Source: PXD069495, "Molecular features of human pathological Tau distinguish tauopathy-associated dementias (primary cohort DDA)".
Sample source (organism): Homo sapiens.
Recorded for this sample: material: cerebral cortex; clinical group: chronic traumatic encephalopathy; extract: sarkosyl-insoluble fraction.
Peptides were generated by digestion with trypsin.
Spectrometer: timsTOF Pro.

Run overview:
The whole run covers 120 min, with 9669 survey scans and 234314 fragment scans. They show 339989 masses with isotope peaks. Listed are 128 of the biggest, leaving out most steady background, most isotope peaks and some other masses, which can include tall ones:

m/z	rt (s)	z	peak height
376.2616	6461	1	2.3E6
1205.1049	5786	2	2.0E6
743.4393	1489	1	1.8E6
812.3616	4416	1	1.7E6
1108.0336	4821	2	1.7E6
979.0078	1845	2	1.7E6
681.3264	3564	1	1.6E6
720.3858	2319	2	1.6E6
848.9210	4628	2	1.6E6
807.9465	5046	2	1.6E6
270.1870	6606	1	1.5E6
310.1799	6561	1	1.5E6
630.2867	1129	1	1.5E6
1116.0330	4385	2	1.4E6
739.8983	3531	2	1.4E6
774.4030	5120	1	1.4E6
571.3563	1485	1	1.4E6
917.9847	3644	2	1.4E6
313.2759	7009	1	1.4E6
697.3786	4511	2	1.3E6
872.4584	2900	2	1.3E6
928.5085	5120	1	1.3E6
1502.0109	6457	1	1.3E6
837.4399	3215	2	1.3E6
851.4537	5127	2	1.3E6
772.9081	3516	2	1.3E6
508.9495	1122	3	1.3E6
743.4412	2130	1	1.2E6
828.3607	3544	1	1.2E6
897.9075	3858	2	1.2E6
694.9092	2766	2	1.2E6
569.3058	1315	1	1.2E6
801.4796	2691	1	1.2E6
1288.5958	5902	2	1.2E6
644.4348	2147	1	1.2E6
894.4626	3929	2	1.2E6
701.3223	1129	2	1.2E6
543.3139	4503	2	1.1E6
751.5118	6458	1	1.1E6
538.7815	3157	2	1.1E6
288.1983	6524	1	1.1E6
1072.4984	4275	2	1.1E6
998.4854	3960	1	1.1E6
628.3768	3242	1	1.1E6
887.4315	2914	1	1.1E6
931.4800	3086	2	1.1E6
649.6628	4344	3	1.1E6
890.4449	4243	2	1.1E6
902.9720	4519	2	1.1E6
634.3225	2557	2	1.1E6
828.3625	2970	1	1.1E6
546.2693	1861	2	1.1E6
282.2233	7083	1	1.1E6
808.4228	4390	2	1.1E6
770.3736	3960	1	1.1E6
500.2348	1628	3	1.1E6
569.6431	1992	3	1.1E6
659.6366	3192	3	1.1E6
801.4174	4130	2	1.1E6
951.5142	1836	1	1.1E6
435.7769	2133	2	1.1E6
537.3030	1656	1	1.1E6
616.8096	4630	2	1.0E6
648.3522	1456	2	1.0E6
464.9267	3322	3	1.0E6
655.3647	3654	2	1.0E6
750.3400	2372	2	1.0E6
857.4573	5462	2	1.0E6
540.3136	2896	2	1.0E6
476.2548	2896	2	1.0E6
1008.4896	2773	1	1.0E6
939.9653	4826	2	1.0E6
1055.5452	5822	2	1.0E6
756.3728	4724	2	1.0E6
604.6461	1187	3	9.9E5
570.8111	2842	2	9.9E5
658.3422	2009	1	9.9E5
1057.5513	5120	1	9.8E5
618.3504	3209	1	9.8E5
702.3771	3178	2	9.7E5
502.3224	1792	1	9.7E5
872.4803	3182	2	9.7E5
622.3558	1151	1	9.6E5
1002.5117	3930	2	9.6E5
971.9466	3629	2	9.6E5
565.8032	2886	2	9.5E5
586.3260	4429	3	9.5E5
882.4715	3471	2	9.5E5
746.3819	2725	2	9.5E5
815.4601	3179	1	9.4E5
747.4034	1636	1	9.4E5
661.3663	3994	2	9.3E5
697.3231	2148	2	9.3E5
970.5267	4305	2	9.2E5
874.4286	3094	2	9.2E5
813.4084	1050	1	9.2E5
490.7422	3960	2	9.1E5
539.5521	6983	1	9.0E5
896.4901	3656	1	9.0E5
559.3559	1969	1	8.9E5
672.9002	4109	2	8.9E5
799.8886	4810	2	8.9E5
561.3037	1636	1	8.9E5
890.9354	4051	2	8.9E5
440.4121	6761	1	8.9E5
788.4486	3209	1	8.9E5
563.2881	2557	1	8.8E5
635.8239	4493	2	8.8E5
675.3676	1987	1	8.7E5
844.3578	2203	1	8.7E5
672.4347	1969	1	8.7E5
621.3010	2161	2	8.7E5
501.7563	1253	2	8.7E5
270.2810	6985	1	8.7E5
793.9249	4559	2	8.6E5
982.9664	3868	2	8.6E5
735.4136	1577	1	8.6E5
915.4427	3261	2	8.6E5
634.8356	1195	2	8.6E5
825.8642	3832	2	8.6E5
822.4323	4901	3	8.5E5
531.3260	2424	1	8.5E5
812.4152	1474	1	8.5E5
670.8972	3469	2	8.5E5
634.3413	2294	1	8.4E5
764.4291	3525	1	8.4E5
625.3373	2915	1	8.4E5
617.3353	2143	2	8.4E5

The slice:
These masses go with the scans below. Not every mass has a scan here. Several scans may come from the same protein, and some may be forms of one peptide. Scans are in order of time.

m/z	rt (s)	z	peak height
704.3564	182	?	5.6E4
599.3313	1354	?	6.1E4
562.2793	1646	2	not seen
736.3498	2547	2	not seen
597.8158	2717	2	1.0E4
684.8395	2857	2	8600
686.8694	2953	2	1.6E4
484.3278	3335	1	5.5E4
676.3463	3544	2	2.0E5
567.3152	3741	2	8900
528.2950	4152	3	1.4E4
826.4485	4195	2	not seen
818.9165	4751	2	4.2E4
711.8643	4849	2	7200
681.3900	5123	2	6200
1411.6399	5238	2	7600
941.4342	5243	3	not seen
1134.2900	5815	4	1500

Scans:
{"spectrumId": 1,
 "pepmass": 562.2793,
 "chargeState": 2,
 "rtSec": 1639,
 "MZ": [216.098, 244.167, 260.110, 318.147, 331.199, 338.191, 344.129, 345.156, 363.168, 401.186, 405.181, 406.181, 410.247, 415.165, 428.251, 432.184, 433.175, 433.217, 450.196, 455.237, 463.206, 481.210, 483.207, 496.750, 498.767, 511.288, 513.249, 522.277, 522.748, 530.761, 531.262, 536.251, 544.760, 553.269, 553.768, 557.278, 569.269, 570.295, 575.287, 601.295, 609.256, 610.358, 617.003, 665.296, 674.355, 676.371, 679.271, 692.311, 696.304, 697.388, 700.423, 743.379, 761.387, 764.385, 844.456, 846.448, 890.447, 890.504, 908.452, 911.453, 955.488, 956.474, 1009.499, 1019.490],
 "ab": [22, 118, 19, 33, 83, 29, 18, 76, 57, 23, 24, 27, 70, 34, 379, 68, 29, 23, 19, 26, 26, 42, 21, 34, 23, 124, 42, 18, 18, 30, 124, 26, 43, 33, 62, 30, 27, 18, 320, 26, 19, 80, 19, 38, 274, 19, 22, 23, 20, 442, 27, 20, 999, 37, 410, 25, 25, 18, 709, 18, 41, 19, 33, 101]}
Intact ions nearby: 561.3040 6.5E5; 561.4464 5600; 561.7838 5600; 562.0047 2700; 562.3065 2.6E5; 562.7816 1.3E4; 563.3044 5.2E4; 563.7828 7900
Explained peaks: y2 +PK = 244.167 | y3 +S = 331.199 | y4 +P = 428.251 | y5 +M[Oxidation] = 575.287 | y6 +V = 674.355 | y7 +S = 761.387 | y8 +F = 908.452 | y9 +T = 1009.499 | b2 +NT = 216.098 | b3 +F = 363.168 | b4 +S = 450.196 | b6 +VM[Oxidation] = 696.304 | y4-H2O = 410.247 | y5-CH4SO = 511.288 | y5-H2O = 557.278 | y6-CH4SO = 610.358 | y7-CH4SO = 697.388 | y7-H2O = 743.379 | y8-CH4SO = 844.456 | y8-H2O = 890.447 | y9-NH3 2+ = 496.750 | b3-H2O = 345.156 | b4-H2O = 432.184 | b4-NH3 = 433.175 | b5-H2O = 531.262 | b6-NH3 = 679.271 | prec-H2O 2+ = 553.269 | prec-NH3 2+ = 553.768 | internal FSVM[Oxidation] = 481.210
Ranked matches: {"NTFSVM[Oxidation]PSPK": 0.99}

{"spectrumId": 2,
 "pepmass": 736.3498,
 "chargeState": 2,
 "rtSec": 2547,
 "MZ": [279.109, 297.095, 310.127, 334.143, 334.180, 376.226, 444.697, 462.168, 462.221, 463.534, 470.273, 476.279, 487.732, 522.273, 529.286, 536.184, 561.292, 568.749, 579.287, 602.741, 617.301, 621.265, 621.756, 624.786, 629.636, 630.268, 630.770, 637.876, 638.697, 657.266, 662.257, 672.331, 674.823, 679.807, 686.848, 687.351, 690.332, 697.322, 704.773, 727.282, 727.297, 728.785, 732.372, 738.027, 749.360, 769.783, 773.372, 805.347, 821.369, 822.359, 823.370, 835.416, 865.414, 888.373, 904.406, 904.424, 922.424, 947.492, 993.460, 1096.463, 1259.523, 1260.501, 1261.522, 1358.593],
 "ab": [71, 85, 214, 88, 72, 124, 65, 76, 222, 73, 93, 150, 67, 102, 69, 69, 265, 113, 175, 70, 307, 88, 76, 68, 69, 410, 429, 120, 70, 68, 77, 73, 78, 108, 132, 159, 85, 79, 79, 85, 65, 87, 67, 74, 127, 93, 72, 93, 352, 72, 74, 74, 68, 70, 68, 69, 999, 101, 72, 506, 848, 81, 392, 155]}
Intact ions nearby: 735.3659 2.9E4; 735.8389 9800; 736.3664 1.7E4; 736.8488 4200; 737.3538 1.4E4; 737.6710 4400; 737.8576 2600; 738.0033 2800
Explained peaks: y4 = 462.221 | y5 +V = 561.292 | y6 +E = 690.332 | y7 +M = 821.369 | y8 +T = 922.424 | y9 +C[Propionamide] = 1096.463 | y10 +Y = 1259.523 | y10 2+ = 630.268 | y11 +V = 1358.593 | y11 2+ = 679.807 | b3 +IVY = 376.226 | y6-H2O = 672.331 | y8-H2O = 904.406 | y10-H2O 2+ = 621.265 | y10-NH3 2+ = 621.756 | internal C[Propionamide]TME = 536.184 | y10 2+ 13C = 630.770
Ranked matches: {"IVYC[Propionamide]TMEVEGEK": 0.99}

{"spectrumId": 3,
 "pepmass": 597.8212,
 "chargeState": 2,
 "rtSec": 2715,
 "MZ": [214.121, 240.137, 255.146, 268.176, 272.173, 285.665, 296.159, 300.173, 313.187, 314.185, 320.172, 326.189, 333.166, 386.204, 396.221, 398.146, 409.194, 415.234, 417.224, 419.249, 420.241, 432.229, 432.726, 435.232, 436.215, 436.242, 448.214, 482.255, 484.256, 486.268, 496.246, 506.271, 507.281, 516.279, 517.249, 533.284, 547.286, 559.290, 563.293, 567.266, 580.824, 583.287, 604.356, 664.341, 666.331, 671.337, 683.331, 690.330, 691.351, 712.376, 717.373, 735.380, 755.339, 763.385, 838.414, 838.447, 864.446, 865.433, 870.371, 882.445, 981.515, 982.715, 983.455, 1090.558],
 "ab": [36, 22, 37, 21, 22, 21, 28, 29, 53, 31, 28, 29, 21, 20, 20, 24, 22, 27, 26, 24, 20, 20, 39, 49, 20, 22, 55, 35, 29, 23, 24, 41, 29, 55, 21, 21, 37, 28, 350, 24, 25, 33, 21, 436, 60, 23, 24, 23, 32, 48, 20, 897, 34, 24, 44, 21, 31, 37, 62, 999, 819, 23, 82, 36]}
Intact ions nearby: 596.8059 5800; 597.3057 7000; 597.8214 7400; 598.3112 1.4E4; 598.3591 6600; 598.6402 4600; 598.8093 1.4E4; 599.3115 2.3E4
Explained peaks: y2 +PR = 272.173 | y3 +Y = 435.232 | y4 +A = 506.271 | y5 +G = 563.293 | y6 +T = 664.341 | y7 +A = 735.380 | y8 +F = 882.445 | y9 +V = 981.515 | b2 +NV = 214.121 | b3 +V = 313.187 | y2-NH3 = 255.146 | y3-H2O = 417.224 | y7-H2O = 717.373 | y8-H2O = 864.446 | y8-H2O 2+ = 432.726 | y9-H2O 2+ = 482.255 | b3-NH3 = 296.159
Ranked matches: {"NVVFATGAYPR": 0.99}

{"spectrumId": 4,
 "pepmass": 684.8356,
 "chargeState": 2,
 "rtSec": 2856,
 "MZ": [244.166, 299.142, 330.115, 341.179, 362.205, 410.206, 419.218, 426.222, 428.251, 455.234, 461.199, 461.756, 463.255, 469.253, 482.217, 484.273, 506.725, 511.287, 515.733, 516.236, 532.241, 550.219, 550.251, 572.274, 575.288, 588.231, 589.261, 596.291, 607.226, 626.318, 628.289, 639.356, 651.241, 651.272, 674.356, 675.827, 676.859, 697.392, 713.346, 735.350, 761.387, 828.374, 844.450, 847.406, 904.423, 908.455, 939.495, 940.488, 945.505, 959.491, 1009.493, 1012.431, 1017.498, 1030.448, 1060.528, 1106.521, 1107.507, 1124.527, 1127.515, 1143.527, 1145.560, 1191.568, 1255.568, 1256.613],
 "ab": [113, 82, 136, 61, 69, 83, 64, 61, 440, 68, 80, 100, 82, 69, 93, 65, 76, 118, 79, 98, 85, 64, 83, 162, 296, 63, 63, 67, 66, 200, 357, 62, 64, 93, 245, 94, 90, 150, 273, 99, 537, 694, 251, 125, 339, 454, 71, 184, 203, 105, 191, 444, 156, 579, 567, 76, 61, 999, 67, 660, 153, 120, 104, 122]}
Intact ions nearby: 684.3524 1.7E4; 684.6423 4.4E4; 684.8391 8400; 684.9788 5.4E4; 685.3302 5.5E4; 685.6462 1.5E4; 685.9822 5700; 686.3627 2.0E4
Against scan 1, the neutral mass is about 245.11 Da heavier. Recurring here: scan 1's y2, y4, y5, y6, y7, y8 and y9.
Explained peaks: y2 +PK = 244.166 | y4 +PS = 428.251 | y5 +M[Oxidation] = 575.288 | y6 +V = 674.356 | y7 +S = 761.387 | y8 +F = 908.455 | y9 +T = 1009.493 | y10 +N[Deamidated] = 1124.527 | y11 +M = 1255.568 | y11 2+ = 628.289 | y5-CH4SO = 511.287 | y7-CH4SO = 697.392 | y9-CH4SO = 945.505 | y10-CH4SO = 1060.528 | y10-H2O = 1106.521 | y10-NH3 = 1107.507 | y11-CH4SO = 1191.568 | y11-CH4SO 2+ = 596.291 | prec-H2O 2+ = 675.827
Ranked matches: {"IMN[Deamidated]TFSVM[Oxidation]PSPK": 0.99}

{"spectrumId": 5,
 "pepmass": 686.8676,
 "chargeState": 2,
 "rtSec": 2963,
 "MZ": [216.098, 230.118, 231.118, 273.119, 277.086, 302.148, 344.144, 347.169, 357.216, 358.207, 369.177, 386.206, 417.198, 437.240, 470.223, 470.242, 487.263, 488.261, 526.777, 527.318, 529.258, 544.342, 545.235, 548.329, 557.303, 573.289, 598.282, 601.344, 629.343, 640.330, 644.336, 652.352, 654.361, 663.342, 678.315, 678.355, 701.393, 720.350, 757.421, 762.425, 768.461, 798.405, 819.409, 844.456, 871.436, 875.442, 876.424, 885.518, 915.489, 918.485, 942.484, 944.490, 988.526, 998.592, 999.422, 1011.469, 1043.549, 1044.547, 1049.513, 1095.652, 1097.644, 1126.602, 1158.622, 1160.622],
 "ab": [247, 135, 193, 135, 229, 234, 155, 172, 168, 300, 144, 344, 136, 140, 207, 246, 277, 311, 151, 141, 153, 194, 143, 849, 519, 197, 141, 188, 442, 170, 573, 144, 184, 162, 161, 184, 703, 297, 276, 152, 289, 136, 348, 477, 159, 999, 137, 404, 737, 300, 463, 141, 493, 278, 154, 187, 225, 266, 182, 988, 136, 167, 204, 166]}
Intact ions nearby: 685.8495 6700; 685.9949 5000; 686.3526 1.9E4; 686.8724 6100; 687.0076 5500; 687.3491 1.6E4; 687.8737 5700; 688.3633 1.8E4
Explained peaks: y3 +GDR = 347.169 | y5 +PL = 557.303 | y6 +S = 644.336 | y7 +L = 757.421 | y8 +S = 844.456 | y9 +A = 915.489 | y10 +Q = 1043.549 | b5 = 529.258 | y2-NH3 = 273.119 | b6-H2O = 598.282 | b8-H2O = 798.405 | y10 13C = 1044.547
Ranked matches: {"SLEQASLSPLGDR": 0.90}
Apparently also in the isolation window: NTGIIC[Propionamide]TIGPASR, 2+, precursor 687.37. Ions: b2 = 216.098 | b4 = 386.206 | y5 = 487.263 | y7 = 701.393 | y8 = 875.442 | b9 = 944.490 | y9 = 988.526

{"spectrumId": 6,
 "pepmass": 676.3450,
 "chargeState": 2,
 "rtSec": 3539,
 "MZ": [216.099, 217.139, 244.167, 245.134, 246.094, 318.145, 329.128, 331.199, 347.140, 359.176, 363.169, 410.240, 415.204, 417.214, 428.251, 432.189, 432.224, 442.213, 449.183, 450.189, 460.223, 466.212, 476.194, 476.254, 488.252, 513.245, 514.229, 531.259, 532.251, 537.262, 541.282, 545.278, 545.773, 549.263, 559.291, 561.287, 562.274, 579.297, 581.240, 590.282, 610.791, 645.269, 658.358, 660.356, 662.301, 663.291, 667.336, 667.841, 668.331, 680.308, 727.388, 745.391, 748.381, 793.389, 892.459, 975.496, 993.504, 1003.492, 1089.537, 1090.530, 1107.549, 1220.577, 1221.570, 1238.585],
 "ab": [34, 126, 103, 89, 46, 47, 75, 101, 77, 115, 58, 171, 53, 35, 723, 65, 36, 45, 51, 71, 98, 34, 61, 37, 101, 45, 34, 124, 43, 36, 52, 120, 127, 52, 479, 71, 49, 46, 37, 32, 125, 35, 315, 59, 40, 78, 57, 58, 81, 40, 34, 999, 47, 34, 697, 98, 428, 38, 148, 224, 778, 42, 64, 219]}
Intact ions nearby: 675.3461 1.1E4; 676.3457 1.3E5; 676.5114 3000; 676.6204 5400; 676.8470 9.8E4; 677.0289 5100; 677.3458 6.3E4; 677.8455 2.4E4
Against scan 4, this peptide measures about 16.98 Da lighter. Shared peaks include that scan's y2 and y4. Moved by the same mass: scan 4's y10 to 1107.549, y11 to 1238.585.
Explained peaks: y2 +PK = 244.167 | y3 +S = 331.199 | y4 +P = 428.251 | y5 +M = 559.291 | y6 +V = 658.358 | y7 +S = 745.391 | y8 +F = 892.459 | y9 +T = 993.504 | y10 +N = 1107.549 | y11 +M = 1238.585 | b2 +IM = 245.134 | b3 +N = 359.176 | b4 +T = 460.223 | b7 +FSV = 793.389 | y4-H2O = 410.240 | y5-H2O = 541.282 | y7-H2O = 727.388 | y9-H2O = 975.496 | y9-H2O 2+ = 488.252 | y10-H2O = 1089.537 | y10-NH3 = 1090.530 | y10-H2O 2+ = 545.278 | y10-NH3 2+ = 545.773 | y11-H2O = 1220.577 | y11-NH3 = 1221.570 | y11-H2O 2+ = 610.791 | b4-H2O = 442.213 | a2 = 217.139 | a4 = 432.224 | prec-H2O 2+ = 667.336 | internal NT = 216.099 | internal MNT-H2O = 329.128 | internal MNT = 347.140 | internal NTF = 363.169 | internal SVMP = 415.204 | prec-H2O 2+ 13C = 667.841
Ranked matches: {"IMNTFSVMPSPK": 0.99}

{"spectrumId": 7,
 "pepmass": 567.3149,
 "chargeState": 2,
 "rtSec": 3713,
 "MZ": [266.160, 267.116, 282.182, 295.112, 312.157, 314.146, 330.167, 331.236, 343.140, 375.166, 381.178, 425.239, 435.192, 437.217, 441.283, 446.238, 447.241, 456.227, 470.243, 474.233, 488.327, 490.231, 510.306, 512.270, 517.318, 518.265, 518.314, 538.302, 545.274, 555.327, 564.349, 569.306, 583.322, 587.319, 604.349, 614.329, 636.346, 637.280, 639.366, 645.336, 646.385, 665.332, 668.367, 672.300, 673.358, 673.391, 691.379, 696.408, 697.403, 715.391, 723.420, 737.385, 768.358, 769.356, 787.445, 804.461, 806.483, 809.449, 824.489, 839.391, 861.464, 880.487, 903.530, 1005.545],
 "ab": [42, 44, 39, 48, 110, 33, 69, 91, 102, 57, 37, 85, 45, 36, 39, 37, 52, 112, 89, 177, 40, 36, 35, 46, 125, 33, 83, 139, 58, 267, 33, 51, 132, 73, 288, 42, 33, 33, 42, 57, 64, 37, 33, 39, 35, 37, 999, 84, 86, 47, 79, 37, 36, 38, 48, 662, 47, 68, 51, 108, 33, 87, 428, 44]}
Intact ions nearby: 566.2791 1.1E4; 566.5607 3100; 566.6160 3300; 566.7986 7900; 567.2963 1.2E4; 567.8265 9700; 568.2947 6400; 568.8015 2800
Explained peaks: y3 +IAK = 331.236 | y4 +W = 517.318 | y5 +S = 604.349 | y6 +S = 691.379 | y7 +L = 804.461 | y8 +V = 903.530 | b3 +ETV = 330.167 | y5-NH3 = 587.319 | y6-H2O = 673.358 | y7-NH3 = 787.445 | b3-H2O = 312.157 | b4-H2O = 425.239 | b5-H2O = 512.270 | internal LSSW = 474.233
Ranked matches: {"ETVLSSWIAK": 0.99}

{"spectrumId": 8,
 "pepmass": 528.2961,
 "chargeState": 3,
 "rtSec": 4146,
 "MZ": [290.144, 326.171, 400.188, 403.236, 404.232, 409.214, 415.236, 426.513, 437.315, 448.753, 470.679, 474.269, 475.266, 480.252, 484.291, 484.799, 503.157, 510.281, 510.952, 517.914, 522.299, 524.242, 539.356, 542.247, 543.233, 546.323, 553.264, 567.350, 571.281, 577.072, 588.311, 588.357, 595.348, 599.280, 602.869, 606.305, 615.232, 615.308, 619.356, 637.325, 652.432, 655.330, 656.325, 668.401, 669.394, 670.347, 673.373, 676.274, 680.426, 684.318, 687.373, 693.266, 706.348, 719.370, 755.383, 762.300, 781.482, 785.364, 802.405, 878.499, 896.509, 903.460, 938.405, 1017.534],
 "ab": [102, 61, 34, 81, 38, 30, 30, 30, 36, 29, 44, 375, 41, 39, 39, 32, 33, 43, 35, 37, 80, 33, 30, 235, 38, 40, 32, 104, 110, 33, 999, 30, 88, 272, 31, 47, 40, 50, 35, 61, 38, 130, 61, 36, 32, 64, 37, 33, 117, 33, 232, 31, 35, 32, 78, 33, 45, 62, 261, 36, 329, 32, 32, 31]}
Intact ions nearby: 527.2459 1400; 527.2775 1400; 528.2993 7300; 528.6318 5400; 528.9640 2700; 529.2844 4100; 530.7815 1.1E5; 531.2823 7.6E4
Explained peaks: y2 +DR = 290.144 | y3 +I = 403.236 | y4 +A = 474.269 | y5 +N = 588.311 | y6 +V = 687.373 | y7 +D = 802.405 | y8 +T = 903.460 | b5 = 567.350 | b6 +L = 680.426 | b7 +T = 781.482 | b8 +D = 896.509 | b8 2+ = 448.753 | y5-NH3 = 571.281 | y6-NH3 = 670.347 | y7-NH3 = 785.364 | y11-NH3 2+ = 606.305 | b8-H2O = 878.499 | a5 = 539.356 | prec-H2O 3+ = 522.299 | internal IPD = 326.171 | internal PDLTD = 542.247
Ranked matches: {"IKIPDLTDVNAIDR": 0.99}

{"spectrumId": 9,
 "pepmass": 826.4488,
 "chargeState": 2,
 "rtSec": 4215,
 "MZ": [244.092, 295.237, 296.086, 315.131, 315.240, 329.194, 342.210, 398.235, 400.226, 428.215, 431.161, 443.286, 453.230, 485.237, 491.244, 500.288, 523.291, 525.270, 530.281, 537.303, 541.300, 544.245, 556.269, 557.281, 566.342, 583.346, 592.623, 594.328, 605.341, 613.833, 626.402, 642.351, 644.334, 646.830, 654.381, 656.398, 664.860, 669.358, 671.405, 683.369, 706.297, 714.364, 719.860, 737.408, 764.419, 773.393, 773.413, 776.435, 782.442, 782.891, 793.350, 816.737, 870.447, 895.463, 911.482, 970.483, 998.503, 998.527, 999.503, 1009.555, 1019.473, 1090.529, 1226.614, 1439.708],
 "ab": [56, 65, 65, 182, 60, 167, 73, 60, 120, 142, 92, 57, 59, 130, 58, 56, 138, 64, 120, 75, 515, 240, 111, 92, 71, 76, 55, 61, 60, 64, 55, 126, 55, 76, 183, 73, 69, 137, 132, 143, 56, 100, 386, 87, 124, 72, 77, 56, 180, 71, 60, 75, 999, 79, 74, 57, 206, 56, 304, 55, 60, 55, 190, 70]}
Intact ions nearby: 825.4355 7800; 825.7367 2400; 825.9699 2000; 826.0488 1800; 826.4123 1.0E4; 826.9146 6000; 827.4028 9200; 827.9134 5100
Explained peaks: y3 +PGR = 329.194 | y4 +A = 400.226 | y6 +LE = 642.351 | y7 +M = 773.393 | y8 +P = 870.447 | y9 +Q = 998.503 | y11 +DL = 1226.614 | b5 = 541.300 | b6 +L = 654.381 | b7 +Q = 782.442 | y9-NH3 2+ = 491.244 | b5-H2O = 523.291 | b7-H2O = 764.419 | internal AQD = 315.131 | internal IAQD = 428.215 | internal QDLQ = 485.237
Ranked matches: {"LIAQDLQPMLEAPGR": 0.99}

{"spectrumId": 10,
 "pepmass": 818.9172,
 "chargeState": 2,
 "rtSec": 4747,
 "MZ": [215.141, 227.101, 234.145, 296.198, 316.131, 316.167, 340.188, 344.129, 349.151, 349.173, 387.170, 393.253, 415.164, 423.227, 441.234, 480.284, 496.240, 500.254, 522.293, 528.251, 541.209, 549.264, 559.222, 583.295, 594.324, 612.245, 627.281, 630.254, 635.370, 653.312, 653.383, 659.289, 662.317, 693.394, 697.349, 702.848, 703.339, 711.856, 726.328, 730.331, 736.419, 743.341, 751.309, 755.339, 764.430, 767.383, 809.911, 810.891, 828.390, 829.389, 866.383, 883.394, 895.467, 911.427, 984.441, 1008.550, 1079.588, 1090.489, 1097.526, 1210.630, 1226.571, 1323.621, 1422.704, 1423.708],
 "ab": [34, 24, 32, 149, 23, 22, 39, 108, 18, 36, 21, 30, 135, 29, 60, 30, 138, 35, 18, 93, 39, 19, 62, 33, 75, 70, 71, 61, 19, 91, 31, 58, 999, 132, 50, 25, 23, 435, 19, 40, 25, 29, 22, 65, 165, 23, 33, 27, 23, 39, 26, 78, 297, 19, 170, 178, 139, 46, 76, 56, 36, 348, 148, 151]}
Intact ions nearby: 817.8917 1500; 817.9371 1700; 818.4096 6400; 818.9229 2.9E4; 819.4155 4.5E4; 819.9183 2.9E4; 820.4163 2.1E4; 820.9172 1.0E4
Explained peaks: y2 +SK = 234.145 | y3 +D = 349.173 | y4 +F = 496.240 | y5 +M = 627.281 | y6 +Q = 755.339 | y7 +Q = 883.394 | y8 +T = 984.441 | y9 +L = 1097.526 | y9 2+ = 549.264 | y10 +E = 1226.571 | y11 +P = 1323.621 | y11 2+ = 662.317 | y12 +V = 1422.704 | y12 2+ = 711.856 | b2 +LT = 215.141 | b6 = 653.383 | y7-NH3 = 866.383 | y11-H2O 2+ = 653.312 | y12-H2O 2+ = 702.848 | y12-NH3 2+ = 703.339 | b3-H2O = 296.198 | b4-H2O = 393.253 | b5-H2O = 522.293 | b6-H2O = 635.370 | b7-H2O = 736.419 | prec-H2O 2+ = 809.911 | internal PE = 227.101 | internal PEL = 340.188 | internal PELT = 441.234 | internal PELTQQ = 697.349 | y12 13C = 1423.708
Ranked matches: {"LTVPELTQQMFDSK": 0.99}

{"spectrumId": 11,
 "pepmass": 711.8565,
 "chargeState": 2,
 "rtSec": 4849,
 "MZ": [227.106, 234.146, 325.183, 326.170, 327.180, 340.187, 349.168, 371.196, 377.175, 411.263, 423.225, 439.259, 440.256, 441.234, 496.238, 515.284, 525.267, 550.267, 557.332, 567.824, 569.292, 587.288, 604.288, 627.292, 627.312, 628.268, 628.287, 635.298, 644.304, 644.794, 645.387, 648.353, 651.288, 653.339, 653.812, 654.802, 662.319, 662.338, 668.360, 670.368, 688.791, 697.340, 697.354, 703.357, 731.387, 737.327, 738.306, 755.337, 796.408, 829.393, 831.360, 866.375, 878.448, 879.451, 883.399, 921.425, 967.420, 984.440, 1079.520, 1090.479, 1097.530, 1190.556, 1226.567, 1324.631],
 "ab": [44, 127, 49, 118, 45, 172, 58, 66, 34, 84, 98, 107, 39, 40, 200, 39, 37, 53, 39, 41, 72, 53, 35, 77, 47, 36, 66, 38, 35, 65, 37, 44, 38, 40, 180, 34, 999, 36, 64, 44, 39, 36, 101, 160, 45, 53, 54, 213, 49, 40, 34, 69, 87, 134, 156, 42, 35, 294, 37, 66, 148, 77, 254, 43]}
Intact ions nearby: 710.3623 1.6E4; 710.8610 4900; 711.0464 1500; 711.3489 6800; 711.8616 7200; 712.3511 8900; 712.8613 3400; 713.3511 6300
Against scan 10, the neutral mass is about 214.12 Da lighter. Recurring here: scan 10's y4, y5, y6, y7, y8, y9, y10 and y11 2+. Moved by the same mass: that scan's b6 to 439.259 (b4 here).
Explained peaks: y2 +SK = 234.146 | y3 +D = 349.168 | y4 +F = 496.238 | y5 +M = 627.292 | y6 +Q = 755.337 | y7 +Q = 883.399 | y8 +T = 984.440 | y9 +L = 1097.530 | y10 +E = 1226.567 | y11 2+ +P = 662.319 | b3 +VPE = 326.170 | b4 +L = 439.259 | b6 +TQ = 668.360 | b7 +Q = 796.408 | y6-H2O = 737.327 | y6-NH3 = 738.306 | y7-NH3 = 866.375 | y8-NH3 = 967.420 | y9-H2O = 1079.520 | y11-NH3 2+ = 653.812 | internal PEL = 340.187 | internal PELT = 441.234 | internal PELTQ = 569.292 | internal PELTQQ = 697.354
Ranked matches: {"VPELTQQMFDSK": 0.99}

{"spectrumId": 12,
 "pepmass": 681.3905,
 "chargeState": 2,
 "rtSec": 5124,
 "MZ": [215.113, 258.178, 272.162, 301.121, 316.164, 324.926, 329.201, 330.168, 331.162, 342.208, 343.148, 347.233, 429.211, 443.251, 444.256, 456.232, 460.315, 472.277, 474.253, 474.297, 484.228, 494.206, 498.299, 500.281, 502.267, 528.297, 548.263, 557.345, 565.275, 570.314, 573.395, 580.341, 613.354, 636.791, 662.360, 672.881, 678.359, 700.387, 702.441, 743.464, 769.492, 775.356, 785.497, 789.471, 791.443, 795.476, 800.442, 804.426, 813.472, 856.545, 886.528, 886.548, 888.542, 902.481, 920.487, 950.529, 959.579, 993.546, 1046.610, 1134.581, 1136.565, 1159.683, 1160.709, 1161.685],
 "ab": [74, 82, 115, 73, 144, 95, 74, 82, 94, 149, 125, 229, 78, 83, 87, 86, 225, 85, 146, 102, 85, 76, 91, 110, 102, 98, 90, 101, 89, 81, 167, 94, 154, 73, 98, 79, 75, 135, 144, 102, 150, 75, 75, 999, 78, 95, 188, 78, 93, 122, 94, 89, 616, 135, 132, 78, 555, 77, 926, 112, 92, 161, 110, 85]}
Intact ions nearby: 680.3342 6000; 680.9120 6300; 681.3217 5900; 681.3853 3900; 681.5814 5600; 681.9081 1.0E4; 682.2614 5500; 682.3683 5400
Explained peaks: y3 +LSK = 347.233 | y4 +I = 460.315 | y5 +L = 573.395 | y6 +E = 702.441 | y7 +S = 789.471 | y8 +V = 888.542 | y9 +A = 959.579 | y10 +S = 1046.610 | y11 +L = 1159.683 | y11 2+ = 580.341 | b3 +MAL = 316.164 | b9 = 902.481 | b5-H2O = 456.232 | prec-NH3 2+ = 672.881 | internal ALS = 272.162 | internal SEL = 330.168 | internal SELI = 443.251
Ranked matches: {"MALSAVSELILSK": 0.99}

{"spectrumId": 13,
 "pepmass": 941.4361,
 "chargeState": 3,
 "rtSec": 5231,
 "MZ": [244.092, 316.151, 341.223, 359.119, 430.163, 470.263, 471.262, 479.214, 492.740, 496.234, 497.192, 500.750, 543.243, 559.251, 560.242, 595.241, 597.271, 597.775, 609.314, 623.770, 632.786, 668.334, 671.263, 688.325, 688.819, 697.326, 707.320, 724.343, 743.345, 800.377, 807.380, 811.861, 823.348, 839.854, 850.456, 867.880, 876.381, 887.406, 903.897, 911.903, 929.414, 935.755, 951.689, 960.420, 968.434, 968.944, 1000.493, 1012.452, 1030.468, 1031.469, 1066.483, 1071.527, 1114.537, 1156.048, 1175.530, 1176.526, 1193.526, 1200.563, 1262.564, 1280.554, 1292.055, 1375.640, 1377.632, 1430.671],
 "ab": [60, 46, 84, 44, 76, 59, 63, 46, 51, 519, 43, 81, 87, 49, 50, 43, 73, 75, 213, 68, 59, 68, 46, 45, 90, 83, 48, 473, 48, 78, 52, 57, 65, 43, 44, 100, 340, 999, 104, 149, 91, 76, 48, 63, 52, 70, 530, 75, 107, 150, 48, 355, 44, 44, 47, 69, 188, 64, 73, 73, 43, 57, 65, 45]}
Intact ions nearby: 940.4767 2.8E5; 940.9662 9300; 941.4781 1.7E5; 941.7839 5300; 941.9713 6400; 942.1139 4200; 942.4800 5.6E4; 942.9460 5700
Explained peaks: y3 +C[Propionamide]FR = 496.234 | y4 +I = 609.314 | y5 +D = 724.343 | y6 +Y = 887.406 | y7 +L = 1000.493 | y7 2+ = 500.750 | y8 +A = 1071.527 | y9 +E = 1200.563 | b3 +QLV = 341.223 | b4 +E = 470.263 | b7 +NTD = 800.377 | b8 +E = 929.414 | b9 +T = 1030.468 | b10 +Y = 1193.526 | b11 +S = 1280.554 | y3-NH3 = 479.214 | y5-NH3 = 707.320 | b6-NH3 = 668.334 | b9-H2O = 1012.452 | b10-H2O = 1175.530 | b10-NH3 = 1176.526 | b11-H2O = 1262.564 | b12-H2O = 1375.640 | prec-NH3 3+ = 935.755 | internal EN = 244.092 | internal SID = 316.151 | internal DNE = 359.119
Ranked matches: {"QLVENTDETYSIDNEALYDIC[Propionamide]FR": 0.99}

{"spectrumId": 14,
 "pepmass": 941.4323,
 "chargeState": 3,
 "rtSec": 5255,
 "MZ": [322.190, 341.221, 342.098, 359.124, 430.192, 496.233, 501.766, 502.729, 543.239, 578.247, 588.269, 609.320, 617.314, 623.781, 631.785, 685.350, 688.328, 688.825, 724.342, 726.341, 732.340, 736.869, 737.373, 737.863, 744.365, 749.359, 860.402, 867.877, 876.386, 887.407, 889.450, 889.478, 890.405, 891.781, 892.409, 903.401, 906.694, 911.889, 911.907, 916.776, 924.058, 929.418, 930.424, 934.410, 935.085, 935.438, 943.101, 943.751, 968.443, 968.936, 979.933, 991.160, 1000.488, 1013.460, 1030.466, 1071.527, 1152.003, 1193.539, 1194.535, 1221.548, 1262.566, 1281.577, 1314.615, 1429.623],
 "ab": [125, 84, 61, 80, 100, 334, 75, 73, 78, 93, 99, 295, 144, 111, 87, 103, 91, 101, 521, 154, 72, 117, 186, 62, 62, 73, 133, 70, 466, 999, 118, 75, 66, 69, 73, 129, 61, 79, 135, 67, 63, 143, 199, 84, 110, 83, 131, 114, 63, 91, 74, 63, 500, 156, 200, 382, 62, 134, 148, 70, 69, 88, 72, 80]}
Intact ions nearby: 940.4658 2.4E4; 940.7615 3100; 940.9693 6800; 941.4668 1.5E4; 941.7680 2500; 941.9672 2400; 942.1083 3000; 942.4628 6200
The same precursor as scan 13 and at about the same time. Shared peaks include that scan's b9, b10, y3, y4, y5, y6, y7 and y8.
Explained peaks: y2 +FR = 322.190 | y3 +C[Propionamide] = 496.233 | y4 +I = 609.320 | y5 +D = 724.342 | y6 +Y = 887.407 | y7 +L = 1000.488 | y8 +A = 1071.527 | y10 +NE = 1314.615 | b3 +QLV = 341.221 | b6 +ENT = 685.350 | b8 +DE = 929.418 | b9 +T = 1030.466 | b10 +Y = 1193.539 | internal SIDN = 430.192 | b10 13C = 1194.535
Ranked matches: {"QLVENTDETYSIDNEALYDIC[Propionamide]FR": 0.99}

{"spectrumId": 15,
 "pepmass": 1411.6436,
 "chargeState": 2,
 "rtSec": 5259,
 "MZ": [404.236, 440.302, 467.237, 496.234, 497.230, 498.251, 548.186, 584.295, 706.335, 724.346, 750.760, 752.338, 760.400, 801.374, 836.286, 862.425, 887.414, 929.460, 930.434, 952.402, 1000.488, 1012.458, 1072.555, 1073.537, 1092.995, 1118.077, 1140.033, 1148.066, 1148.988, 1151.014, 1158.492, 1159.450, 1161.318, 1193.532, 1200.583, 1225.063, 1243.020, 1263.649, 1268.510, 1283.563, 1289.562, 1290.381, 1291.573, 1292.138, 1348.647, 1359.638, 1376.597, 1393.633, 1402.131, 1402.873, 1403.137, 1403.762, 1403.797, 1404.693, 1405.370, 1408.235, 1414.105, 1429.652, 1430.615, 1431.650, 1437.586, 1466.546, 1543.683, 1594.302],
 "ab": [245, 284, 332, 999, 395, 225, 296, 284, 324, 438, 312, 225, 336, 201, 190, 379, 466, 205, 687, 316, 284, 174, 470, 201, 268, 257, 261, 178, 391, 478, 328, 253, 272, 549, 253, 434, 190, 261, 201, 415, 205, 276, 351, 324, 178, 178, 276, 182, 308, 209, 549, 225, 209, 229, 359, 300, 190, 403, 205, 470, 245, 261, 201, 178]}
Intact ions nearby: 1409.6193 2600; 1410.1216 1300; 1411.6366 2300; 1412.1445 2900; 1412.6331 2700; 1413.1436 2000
The same neutral mass as scan 14, at another charge and at about the same time. Recurring here: scan 14's b10, y3, y5, y6 and y7.
Explained peaks: y3 +C[Propionamide]FR = 496.234 | y5 +DI = 724.346 | y6 +Y = 887.414 | y7 +L = 1000.488 | y9 +EA = 1200.583 | y11 +DN = 1429.652 | b5 = 584.295 | b10 = 1193.532 | b12 +SI = 1393.633 | y5-H2O = 706.335 | b9-H2O = 1012.458 | b12-NH3 = 1376.597 | prec-NH3 2+ = 1403.137
Ranked matches: {"QLVENTDETYSIDNEALYDIC[Propionamide]FR": 0.90}

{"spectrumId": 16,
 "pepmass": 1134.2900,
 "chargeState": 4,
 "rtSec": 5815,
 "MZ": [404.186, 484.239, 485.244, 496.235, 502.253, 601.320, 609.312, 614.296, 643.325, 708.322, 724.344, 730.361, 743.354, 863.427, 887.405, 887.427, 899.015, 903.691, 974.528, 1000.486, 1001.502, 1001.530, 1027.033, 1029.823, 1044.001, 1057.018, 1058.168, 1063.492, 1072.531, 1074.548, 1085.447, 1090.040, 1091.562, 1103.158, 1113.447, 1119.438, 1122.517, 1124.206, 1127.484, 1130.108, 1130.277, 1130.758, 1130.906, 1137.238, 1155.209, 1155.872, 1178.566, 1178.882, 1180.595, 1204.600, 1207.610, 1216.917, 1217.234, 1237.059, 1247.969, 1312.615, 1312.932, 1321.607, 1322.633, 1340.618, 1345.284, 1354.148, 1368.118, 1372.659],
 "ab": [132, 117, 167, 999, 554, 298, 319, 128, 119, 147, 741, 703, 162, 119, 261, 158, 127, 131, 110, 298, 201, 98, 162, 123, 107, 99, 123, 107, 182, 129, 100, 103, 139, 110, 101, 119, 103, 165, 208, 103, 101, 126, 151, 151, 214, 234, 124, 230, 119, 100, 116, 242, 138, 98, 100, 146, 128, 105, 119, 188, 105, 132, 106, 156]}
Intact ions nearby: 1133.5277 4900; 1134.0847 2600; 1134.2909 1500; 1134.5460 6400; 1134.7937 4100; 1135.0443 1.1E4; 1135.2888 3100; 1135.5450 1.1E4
Compared with scan 13, this peptide measures about 1711.84 Da heavier. Recurring here: that scan's y3, y4, y5, y6 and y7.
Explained peaks: y3 +C[Propionamide]FR = 496.235 | y4 +I = 609.312 | y5 +D = 724.344 | y6 +Y = 887.405 | y7 +L = 1000.486 | b5 = 502.253 | b6 +V = 601.320 | b7 +E = 730.361 | b19 2+ = 1027.033 | b20 2+ +E = 1091.562 | b5-H2O = 484.239 | b13-NH3 = 1372.659 | b24-NH3 2+ = 1312.615
Ranked matches: {"VSDTVVEPYNATLSVHQLVENTDETYSIDNEALYDIC[Propionamide]FR": 0.90}

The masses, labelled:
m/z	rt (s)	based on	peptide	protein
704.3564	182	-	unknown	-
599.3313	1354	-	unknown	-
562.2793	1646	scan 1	NTFSVM[Oxidation]PSPK	TUBB2A (or a close relative)
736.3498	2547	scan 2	IVYC[Propionamide]TMEVEGEK	CADPS2
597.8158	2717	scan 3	NVVFATGAYPR	GABRB3
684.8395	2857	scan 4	IMN[Deamidated]TFSVM[Oxidation]PSPK	TUBB2A (or a close relative)
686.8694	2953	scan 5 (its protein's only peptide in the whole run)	SLEQASLSPLGDR	CNK3/IPCEF1 (or a close relative) (rests on one peptide)
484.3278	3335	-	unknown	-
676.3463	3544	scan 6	IMNTFSVMPSPK	TUBB2A (or a close relative)
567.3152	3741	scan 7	ETVLSSWIAK	CADPS2
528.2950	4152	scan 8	IKIPDLTDVNAIDR	GABRB3
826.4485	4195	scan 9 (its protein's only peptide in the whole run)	LIAQDLQPMLEAPGR	JPH4 (rests on one peptide)
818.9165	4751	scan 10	LTVPELTQQMFDSK	TUBB2A (or a close relative)
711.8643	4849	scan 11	VPELTQQMFDSK	TUBB2A (or a close relative)
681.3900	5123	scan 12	MALSAVSELILSK	CADPS2
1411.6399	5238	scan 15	QLVENTDETYSIDNEALYDIC[Propionamide]FR	TUBB2A
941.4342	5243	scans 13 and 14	QLVENTDETYSIDNEALYDIC[Propionamide]FR	TUBB2A
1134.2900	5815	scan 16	VSDTVVEPYNATLSVHQLVENTDETYSIDNEALYDIC[Propionamide]FR	TUBB2A

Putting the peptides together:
- Scans 1, 4, 6, 10, 11, 13, 14, 15 and 16: 6 peptides of Tubulin beta-2A chain (TUBB2A, Q13885). These scans cover residues 163-213 and 284-297 of its 445 residues. 4 of the peptides could also come from a close relative.
- Scans 2, 7 and 12: 3 peptides of Calcium-dependent secretion activator 2 (CADPS2, Q86UW7). These scans cover residues 197-206, 224-236 and 385-396 of its 1296 residues.
- Scans 3 and 8: 2 peptides of Gamma-aminobutyric acid receptor subunit beta-3 (GABRB3, P28472). These scans cover residues 222-232 and 437-450 of its 473 residues.